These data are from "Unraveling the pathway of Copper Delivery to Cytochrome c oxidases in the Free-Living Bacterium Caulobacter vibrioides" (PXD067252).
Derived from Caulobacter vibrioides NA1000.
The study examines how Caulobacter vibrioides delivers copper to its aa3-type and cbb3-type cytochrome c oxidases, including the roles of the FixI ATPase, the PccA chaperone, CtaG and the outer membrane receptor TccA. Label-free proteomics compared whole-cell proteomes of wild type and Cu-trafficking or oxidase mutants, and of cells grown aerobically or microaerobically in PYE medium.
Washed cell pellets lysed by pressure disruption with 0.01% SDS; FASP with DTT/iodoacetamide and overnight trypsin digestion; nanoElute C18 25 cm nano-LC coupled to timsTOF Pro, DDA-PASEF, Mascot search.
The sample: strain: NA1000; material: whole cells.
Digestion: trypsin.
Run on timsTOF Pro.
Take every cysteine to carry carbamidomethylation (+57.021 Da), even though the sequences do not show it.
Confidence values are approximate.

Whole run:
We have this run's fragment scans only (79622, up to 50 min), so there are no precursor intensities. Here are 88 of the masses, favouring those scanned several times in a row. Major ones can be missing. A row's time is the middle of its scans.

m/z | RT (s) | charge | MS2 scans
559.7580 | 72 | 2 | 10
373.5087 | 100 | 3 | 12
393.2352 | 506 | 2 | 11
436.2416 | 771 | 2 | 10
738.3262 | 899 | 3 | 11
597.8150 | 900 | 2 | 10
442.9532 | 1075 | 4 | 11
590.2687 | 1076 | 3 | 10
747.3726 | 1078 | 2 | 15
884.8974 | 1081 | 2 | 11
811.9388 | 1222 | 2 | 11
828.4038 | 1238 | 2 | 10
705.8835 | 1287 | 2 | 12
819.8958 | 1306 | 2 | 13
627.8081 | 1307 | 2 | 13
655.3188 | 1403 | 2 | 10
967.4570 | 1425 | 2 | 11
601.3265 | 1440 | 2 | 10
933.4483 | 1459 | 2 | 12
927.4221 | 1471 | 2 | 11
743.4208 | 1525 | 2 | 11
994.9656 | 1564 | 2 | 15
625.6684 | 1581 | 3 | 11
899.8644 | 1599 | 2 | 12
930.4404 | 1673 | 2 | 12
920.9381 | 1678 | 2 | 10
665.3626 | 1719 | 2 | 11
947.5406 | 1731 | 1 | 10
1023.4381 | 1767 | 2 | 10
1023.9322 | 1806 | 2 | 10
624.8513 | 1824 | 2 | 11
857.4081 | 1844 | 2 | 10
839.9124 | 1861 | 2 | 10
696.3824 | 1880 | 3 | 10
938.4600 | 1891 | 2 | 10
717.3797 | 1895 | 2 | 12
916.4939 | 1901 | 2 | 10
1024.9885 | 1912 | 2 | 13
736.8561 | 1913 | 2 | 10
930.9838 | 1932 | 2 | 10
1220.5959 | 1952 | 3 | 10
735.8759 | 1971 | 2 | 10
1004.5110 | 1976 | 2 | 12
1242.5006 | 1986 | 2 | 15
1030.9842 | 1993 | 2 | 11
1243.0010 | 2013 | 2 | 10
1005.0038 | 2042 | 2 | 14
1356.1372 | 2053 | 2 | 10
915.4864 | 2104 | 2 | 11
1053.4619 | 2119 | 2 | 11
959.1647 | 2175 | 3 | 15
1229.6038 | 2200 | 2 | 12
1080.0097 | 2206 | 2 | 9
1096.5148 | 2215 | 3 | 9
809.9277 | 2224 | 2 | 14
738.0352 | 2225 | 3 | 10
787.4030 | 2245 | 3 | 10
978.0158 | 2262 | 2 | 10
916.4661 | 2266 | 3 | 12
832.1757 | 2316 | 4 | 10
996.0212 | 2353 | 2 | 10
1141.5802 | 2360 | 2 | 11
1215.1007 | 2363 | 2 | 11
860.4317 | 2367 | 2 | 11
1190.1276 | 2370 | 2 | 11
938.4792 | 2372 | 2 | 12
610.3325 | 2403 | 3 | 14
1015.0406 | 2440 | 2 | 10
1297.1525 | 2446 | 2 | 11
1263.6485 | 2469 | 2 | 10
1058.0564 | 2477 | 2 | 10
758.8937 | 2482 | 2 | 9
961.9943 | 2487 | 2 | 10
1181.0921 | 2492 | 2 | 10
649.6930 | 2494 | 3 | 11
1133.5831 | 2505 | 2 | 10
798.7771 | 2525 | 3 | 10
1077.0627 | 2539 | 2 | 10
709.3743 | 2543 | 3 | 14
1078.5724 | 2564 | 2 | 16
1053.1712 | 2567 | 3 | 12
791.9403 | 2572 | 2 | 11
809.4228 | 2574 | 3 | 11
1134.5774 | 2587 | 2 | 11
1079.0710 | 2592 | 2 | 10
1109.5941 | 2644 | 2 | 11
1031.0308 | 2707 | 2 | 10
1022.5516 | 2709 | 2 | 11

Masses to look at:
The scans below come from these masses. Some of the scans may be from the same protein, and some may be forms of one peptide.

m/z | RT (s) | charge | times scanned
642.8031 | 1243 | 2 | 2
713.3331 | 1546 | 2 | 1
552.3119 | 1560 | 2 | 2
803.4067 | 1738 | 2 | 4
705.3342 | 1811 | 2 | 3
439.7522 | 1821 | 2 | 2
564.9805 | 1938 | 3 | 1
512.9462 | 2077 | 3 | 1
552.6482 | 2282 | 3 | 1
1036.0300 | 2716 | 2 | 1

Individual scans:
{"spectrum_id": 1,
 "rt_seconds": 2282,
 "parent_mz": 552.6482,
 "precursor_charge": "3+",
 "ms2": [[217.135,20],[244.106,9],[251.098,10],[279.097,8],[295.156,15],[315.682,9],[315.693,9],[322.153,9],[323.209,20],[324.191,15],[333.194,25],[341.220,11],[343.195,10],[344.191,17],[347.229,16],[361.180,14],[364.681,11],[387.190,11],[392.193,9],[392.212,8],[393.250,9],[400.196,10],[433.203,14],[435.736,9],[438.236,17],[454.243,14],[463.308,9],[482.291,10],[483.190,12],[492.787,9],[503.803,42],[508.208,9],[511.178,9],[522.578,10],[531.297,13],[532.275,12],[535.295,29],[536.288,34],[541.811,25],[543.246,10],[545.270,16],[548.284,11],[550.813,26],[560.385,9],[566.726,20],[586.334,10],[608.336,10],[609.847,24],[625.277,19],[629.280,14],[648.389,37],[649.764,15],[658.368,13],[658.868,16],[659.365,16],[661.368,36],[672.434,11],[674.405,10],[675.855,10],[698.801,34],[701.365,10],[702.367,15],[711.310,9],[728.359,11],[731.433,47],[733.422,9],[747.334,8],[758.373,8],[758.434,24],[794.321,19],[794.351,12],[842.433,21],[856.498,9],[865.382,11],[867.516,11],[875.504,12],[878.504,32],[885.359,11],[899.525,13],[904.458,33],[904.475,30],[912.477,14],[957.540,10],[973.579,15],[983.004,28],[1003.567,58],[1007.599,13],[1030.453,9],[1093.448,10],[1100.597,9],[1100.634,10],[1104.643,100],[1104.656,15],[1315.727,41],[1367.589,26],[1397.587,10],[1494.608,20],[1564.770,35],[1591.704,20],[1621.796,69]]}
Peak labels: 731.433 y7, 503.803 y9^2+, 1315.727 y12, 878.504 y8, 535.295 b5-H2O, 609.847 y11^2+, 323.209 b3-H2O, 659.365 y12^2+ M+2, 347.229 y3, 658.868 y12^2+ M+1, 324.191 b3-NH3, 658.368 y12^2+, 341.220 b3, 674.405 y6
First choice: QVLPDPKFGDLVVTK
Confidence in the match: 99%
Protein: Small ribosomal subunit protein uS7 (rpsG, B8H415)
Looks chimeric with: MLPVFGYDDAPHGHAEVILK, 4+, precursor 553.03. Ions: 672.434 y6, 1003.567 y9, 1100.634 y10, 1621.796 y15

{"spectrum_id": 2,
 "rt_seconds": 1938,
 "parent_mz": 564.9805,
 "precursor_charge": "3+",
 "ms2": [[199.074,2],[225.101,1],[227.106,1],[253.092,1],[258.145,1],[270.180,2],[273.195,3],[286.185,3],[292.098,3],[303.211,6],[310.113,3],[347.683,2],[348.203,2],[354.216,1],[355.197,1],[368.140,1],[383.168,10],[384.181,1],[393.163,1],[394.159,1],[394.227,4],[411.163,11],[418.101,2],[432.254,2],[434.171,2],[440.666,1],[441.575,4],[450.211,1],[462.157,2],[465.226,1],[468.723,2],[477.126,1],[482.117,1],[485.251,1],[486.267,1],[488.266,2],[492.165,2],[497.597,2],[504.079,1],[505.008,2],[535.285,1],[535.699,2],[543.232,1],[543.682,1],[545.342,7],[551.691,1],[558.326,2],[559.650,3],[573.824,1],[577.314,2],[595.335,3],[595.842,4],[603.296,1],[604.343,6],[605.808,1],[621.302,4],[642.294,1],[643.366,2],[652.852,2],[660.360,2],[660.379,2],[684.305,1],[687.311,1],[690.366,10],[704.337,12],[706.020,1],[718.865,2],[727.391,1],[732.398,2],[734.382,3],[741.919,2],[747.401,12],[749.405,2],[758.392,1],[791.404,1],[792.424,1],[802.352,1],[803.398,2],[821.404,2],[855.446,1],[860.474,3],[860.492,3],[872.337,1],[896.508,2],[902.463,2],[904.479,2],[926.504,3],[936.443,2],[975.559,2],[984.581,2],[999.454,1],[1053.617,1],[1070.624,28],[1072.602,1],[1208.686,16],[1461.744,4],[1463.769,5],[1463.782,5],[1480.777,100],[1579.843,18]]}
Peak labels: 1480.777 y13, 1070.624 y9, 1579.843 y14, 747.401 y6, 411.163 internal TGDH, 690.366 y12^2+, 545.342 y4, 303.211 y2, 604.343 y10^2+, 1463.769 y13-NH3, 860.492 y7, 310.113 internal GDH, 286.185 y2-NH3, 595.335 y10-H2O^2+, 660.360 y5, 432.254 y3, 652.852 y11-H2O^2+, 348.203 internal HPL, 258.145 internal EK, 253.092 internal DH
First choice: LVTGDHPLLSDLEKR
Confidence in the match: 99%
Protein: Putative 8-amino-7-oxononanoate synthase (bioF, B8GVE2)

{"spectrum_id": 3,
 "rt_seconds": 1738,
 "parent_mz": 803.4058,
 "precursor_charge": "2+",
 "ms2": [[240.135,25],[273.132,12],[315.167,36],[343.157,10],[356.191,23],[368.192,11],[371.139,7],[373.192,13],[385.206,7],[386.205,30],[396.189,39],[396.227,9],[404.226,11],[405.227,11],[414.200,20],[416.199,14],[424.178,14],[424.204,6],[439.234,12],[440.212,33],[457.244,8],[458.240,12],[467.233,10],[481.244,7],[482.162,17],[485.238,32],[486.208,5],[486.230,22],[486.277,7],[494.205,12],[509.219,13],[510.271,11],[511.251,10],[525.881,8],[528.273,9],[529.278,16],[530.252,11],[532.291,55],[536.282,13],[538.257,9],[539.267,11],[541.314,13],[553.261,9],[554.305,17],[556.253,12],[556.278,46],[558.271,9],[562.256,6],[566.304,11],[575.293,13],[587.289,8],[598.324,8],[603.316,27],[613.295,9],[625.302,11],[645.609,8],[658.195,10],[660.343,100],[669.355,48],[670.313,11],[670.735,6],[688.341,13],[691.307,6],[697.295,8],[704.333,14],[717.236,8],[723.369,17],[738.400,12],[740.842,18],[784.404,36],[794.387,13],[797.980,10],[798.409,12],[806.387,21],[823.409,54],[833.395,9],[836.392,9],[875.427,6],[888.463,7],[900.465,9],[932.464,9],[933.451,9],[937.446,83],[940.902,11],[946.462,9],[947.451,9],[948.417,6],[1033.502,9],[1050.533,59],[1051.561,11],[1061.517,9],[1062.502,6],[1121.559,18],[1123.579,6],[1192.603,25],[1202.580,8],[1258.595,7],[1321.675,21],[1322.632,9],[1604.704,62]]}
Peak labels: 660.343 y8, 937.446 y10, 1050.533 y11, 532.291 y6, 823.409 y9, 669.355 b8, 556.278 b7, 396.189 b5-H2O, 485.238 b6, 386.205 a5, 603.316 y7, 1192.603 y13, 806.387 y9-NH3, 1321.675 y14, 414.200 b5, 1121.559 y12, 723.369 y16-H2O^2+, 688.341 y15-NH3^2+, 794.387 precursor-H2O^2+, 458.240 y5-NH3, 404.226 y4, 467.233 b6-H2O, 1033.502 y11-NH3, 538.257 b7-H2O, 946.462 b10, 457.244 y5-H2O, 1202.580 b14, 385.206 internal EAAL
First choice: AAAAEAALNYGAGAAASR
Confidence in the match: 99%
Protein: Putative 8-amino-7-oxononanoate synthase (bioF, B8GVE2)

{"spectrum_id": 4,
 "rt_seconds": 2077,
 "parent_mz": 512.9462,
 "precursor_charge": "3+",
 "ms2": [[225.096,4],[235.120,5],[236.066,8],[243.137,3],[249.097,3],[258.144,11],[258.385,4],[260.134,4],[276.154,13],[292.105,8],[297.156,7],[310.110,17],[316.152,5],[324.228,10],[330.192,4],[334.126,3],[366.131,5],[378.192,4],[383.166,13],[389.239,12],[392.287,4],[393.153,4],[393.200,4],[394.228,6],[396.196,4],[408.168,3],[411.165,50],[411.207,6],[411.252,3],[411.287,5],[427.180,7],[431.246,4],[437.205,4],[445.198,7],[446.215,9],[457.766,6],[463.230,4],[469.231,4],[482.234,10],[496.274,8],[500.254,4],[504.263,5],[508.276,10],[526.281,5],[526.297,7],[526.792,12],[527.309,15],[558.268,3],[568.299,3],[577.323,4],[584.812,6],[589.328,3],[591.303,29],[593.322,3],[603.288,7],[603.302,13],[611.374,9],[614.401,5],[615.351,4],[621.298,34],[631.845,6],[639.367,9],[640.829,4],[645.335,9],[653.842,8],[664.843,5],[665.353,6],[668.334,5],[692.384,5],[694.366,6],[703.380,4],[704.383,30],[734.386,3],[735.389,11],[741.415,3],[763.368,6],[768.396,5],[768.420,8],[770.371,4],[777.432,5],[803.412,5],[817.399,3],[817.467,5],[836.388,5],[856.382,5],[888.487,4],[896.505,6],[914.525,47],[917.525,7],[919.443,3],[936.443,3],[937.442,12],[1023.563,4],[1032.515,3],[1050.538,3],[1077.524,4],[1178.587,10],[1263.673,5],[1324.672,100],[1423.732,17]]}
Compared with scan 2, this peptide measures about 156.10 Da lighter. Moved by the same mass: that scan's y3 to 276.154 (y2 here), y4 to 389.239 (y3 here), y5 to 504.263 (y4 here), y6 to 591.303 (y5 here), y7 to 704.383 (y6 here).
Peak labels: 1324.672 y12, 411.165 internal TGDH, 914.525 y8, 704.383 y6, 591.303 y5, 1423.732 y13, 603.302 y11-H2O^2+, 276.154 y2, 389.239 y3, 258.144 y2-H2O, 324.228 internal PLL, 508.276 b10-H2O^2+, 653.842 y12-H2O^2+, 526.297 y9^2+, 457.766 y8^2+, 896.505 y8-H2O, 504.263 y4, 316.152 internal LSD, 817.467 y7, 703.380 y13-H2O^2+, 463.230 internal DHPL
First choice: LVTGDHPLLSDLEK
Confidence in the match: 99%
Protein: Putative 8-amino-7-oxononanoate synthase (bioF, B8GVE2)

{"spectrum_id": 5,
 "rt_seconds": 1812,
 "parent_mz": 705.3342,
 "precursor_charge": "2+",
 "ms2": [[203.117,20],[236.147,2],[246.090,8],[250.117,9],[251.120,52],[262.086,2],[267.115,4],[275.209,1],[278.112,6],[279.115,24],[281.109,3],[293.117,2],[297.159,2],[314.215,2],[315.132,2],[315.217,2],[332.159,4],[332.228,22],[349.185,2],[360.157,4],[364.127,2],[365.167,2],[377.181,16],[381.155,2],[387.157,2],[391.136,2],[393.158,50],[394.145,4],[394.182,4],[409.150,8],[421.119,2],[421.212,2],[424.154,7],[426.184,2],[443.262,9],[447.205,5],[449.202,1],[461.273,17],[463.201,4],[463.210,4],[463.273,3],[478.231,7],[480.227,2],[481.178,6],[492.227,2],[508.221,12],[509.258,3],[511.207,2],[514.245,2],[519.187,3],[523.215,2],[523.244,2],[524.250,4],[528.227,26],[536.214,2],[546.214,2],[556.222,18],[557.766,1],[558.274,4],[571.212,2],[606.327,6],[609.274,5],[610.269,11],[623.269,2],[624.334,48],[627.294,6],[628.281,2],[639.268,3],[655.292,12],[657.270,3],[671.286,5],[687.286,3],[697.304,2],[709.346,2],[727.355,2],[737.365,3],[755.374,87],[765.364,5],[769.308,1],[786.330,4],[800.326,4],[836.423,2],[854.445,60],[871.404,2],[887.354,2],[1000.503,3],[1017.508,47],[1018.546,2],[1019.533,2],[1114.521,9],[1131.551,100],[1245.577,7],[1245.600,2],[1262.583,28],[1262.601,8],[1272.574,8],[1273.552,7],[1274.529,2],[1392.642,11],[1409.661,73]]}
Peak labels: 1131.551 y9, 755.374 y6, 1409.661 precursor, 854.445 y7, 251.120 a2, 393.158 b3, 624.334 y5, 1017.508 y8, 1262.583 y10, 528.227 a4, 279.115 b2, 332.228 y3, 556.222 b4, 461.273 y4, 377.181 internal NYV, 655.292 b5, 508.221 internal MNYV, 443.262 y4-H2O, 250.117 internal NY-CO, 1114.521 y9-NH3, 409.150 internal MNY, 246.090 internal MN, 1245.577 y10-NH3, 478.231 internal YEGK, 424.154 internal MYE, 627.294 a5, 606.327 y5-H2O, 278.112 internal NY, 481.178 internal MYEG, 786.330 b6, 394.182 internal YVM, 509.258 y8^2+, 737.365 y6-H2O, 623.269 b10-H2O^2+, 836.423 y7-H2O, 365.167 a3, 275.209 y2, 557.766 y9-NH3^2+, 769.308 b6-NH3
First choice: FMNYVMYEGKK
Confidence in the match: 99%
Protein: Small ribosomal subunit protein uS7 (rpsG, B8H415)

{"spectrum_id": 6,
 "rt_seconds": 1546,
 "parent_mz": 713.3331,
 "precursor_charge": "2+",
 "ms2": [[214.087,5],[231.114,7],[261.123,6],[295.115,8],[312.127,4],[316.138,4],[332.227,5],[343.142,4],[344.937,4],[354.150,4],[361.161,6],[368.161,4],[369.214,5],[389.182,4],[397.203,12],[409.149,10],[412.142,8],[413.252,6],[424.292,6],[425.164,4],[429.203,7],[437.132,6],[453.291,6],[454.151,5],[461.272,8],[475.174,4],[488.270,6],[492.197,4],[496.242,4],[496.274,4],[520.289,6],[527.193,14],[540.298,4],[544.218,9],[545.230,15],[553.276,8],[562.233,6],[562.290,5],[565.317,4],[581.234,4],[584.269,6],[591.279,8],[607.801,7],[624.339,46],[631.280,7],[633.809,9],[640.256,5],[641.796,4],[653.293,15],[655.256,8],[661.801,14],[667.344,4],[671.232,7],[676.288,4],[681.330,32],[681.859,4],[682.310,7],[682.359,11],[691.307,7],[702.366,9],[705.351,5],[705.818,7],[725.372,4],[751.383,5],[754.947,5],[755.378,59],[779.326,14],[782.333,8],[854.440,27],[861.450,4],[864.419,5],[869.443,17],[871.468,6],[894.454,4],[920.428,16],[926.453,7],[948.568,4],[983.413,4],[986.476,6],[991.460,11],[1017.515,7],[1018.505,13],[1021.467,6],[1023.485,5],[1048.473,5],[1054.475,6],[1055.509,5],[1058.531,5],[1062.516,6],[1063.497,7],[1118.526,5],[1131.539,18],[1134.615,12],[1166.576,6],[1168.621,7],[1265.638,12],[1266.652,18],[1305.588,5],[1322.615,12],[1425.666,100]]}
Relative to scan 5, the neutral mass is about 16.00 Da heavier. Recurring here: scan 5's y3, y4, y5, y6, y7, y8 and y9. Moved by the same mass: that scan's b2 to 295.115, b3 to 409.149.
Peak labels: 755.378 y6, 624.339 y5, 681.330 precursor-CH4SO^2+, 854.440 y7, 1131.539 y9, 409.149 b3, 461.272 y4, 295.115 b2, 1017.515 y8, 231.114 b2-CH4SO, 631.280 b10-H2O^2+, 332.227 y3
First choice: FM[+15.9949]NYVMYEGKK
Confidence in the match: 99%
Protein: Small ribosomal subunit protein uS7 (rpsG, B8H415)

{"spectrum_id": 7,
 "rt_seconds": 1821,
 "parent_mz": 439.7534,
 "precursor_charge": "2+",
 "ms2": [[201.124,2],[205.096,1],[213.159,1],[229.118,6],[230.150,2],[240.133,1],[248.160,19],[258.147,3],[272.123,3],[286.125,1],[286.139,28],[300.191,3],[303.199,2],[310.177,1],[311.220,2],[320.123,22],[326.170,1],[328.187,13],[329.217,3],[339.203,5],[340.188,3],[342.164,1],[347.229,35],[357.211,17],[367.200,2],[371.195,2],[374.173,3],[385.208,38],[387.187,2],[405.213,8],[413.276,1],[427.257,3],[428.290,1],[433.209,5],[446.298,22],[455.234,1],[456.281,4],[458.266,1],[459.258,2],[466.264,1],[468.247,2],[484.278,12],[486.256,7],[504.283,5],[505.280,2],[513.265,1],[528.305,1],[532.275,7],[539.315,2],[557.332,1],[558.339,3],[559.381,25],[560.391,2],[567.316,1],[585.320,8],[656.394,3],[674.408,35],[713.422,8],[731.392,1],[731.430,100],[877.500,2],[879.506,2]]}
Compared with scan 1, the neutral mass is about 777.43 Da lighter. Shared peaks include scan 1's y3, y6 and y7.
Peak labels: 731.430 y7, 385.208 internal GDLV, 347.229 y3, 674.408 y6, 286.139 internal GDL, 559.381 y5, 446.298 y4, 320.123 b3, 248.160 y2, 357.211 y7-H2O^2+, 328.187 internal DLV, 405.213 a4, 713.422 y7-H2O, 532.275 b5, 229.118 internal DL, 433.209 b4, 504.283 a5, 656.394 y6-H2O, 427.257 internal DLVV, 300.191 internal VVT, 329.217 y3-H2O, 201.124 internal VT, 230.150 y2-H2O, 213.159 internal LV, 428.290 y4-H2O, 413.276 internal LVVT, 205.096 b2
First choice: FGDLVVTK
Confidence in the match: 99%
Protein: Small ribosomal subunit protein uS7 (rpsG, B8H415)

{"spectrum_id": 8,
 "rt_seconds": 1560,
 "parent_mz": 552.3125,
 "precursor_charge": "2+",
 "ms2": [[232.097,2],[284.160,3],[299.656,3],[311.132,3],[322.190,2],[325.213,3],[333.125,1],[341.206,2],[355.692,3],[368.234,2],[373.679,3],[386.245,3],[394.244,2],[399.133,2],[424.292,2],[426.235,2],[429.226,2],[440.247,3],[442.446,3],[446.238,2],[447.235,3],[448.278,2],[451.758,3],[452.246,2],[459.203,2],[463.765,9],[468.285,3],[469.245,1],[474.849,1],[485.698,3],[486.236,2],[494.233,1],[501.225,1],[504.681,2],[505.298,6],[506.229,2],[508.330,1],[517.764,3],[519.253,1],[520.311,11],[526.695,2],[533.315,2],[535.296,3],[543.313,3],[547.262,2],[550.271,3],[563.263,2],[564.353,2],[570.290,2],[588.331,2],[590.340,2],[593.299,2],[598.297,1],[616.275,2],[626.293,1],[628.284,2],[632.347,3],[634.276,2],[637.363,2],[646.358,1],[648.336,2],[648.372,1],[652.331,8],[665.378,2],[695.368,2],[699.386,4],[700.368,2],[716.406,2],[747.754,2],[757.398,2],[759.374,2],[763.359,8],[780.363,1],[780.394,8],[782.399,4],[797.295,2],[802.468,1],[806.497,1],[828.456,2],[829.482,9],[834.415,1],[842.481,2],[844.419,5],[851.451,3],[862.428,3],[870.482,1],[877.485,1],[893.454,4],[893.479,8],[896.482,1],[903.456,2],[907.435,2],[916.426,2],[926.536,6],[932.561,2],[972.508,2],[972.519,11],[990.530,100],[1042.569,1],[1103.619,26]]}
Peak labels: 990.530 y9, 1103.619 precursor, 972.519 y9-H2O, 520.311 precursor-CH4SO^2+, 829.482 y8-CH4SO, 652.331 y6, 780.394 y7, 763.359 y7-NH3, 893.479 y8, 926.536 y9-CH4SO, 505.298 y5, 486.236 internal PLQM[+15.9949], 757.398 b7, 448.278 y4, 842.481 a8, 333.125 internal QM[+15.9949]G, 870.482 b8
First choice: IPLQM[+15.9949]GTLSK
Confidence in the match: 99%
Protein: Putative 8-amino-7-oxononanoate synthase (bioF, B8GVE2)

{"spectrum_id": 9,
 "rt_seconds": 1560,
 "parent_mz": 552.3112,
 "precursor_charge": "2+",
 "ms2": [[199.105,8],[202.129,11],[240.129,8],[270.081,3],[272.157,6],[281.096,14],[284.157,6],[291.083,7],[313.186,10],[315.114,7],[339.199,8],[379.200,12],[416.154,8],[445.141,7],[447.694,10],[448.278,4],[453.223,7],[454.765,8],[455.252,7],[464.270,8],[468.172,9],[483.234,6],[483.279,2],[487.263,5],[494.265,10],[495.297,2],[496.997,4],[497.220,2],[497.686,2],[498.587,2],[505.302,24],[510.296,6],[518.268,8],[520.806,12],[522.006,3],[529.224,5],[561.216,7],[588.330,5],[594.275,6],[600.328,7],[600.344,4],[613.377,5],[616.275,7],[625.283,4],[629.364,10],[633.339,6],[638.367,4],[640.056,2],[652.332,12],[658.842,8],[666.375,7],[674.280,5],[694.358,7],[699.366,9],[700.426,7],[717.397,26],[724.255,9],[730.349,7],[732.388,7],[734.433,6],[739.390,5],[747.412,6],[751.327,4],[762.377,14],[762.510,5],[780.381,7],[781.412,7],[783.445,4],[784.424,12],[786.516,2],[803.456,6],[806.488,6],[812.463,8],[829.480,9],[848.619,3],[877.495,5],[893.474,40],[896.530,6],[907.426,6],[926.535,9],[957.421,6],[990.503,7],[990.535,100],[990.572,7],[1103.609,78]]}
Same precursor as scan 8 and at about the same time. Recurring here: that scan's y4, y5, y6, y7, y8 and y9.
Peak labels: 990.535 y9, 1103.609 precursor, 893.474 y8, 505.302 y5, 762.377 y7-H2O, 652.332 y6, 829.480 y8-CH4SO, 926.535 y9-CH4SO, 780.381 y7, 487.263 y9-NH3^2+, 739.390 b7-H2O, 448.278 y4
First choice: IPLQM[+15.9949]GTLSK
Confidence in the match: 99%
Protein: Putative 8-amino-7-oxononanoate synthase (bioF, B8GVE2)

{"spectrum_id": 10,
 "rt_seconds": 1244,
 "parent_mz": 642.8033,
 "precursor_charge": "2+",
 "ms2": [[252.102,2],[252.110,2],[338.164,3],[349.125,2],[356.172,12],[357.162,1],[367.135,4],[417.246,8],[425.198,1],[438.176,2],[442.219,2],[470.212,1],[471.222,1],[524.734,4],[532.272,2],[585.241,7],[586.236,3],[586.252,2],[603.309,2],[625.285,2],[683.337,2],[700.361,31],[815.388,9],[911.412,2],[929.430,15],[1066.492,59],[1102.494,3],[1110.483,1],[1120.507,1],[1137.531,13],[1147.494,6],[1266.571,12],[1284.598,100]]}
Peak labels: 1284.598 precursor, 1066.492 y9, 700.361 y6, 929.430 y8, 1137.531 y10, 356.172 b3, 815.388 y7, 417.246 y3, 585.241 b5, 367.135 internal HND, 338.164 b3-H2O, 532.272 y4, 252.110 internal HN, 438.176 internal AHND, 442.219 a4, 603.309 y5, 683.337 y6-NH3, 470.212 b4, 1120.507 y10-NH3, 1110.483 b10
First choice: FAHNDPADLER
Confidence in the match: 99%
Protein: Putative 8-amino-7-oxononanoate synthase (bioF, B8GVE2)

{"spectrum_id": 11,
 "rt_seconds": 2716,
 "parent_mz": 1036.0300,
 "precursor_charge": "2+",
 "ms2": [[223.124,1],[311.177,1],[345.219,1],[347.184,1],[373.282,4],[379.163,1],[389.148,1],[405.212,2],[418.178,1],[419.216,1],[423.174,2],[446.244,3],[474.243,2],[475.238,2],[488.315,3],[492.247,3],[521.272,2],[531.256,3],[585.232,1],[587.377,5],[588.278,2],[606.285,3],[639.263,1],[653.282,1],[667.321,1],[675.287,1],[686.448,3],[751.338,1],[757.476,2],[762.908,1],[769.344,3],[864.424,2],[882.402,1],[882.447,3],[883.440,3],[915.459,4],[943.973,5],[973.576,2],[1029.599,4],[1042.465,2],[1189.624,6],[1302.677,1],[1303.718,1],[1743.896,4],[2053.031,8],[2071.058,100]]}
Peak labels: 2071.058 precursor, 1189.624 y11, 587.377 y5, 943.973 y18^2+, 373.282 y3, 1029.599 y10, 915.459 y17^2+, 882.447 b9, 686.448 y6, 606.285 b7, 769.344 b8, 488.315 y4, 492.247 b5, 531.256 b6-H2O, 1042.465 b10, 588.278 b7-H2O, 757.476 y7, 864.424 b9-H2O, 474.243 b5-H2O, 751.338 b8-H2O, 418.178 internal LCGS, 311.177 b4-H2O
First choice: ALGSYGGYLCGSQAVVDLLK
Confidence in the match: 99%
Protein: Putative 8-amino-7-oxononanoate synthase (bioF, B8GVE2)

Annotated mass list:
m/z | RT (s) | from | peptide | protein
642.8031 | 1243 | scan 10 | FAHNDPADLER | bioF
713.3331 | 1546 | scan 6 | FM[+15.9949]NYVMYEGKK | rpsG
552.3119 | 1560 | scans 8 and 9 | IPLQM[+15.9949]GTLSK | bioF
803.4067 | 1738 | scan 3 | AAAAEAALNYGAGAAASR | bioF
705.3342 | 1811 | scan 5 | FMNYVMYEGKK | rpsG
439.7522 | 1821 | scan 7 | FGDLVVTK | rpsG
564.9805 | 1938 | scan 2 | LVTGDHPLLSDLEKR | bioF
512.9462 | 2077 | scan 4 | LVTGDHPLLSDLEK | bioF
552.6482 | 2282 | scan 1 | QVLPDPKFGDLVVTK | rpsG
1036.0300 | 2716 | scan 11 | ALGSYGGYLCGSQAVVDLLK | bioF

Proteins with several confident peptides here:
- Scans 1, 5, 6 and 7: 3 peptides of Small ribosomal subunit protein uS7 (rpsG, B8H415). These scans cover residues 11-36 of its 157 residues.
- Scans 2, 3, 4, 8, 9, 10 and 11: 6 peptides of Putative 8-amino-7-oxononanoate synthase (bioF, B8GVE2). These scans cover residues 61-93, 151-161 and 230-259 of its 384 residues.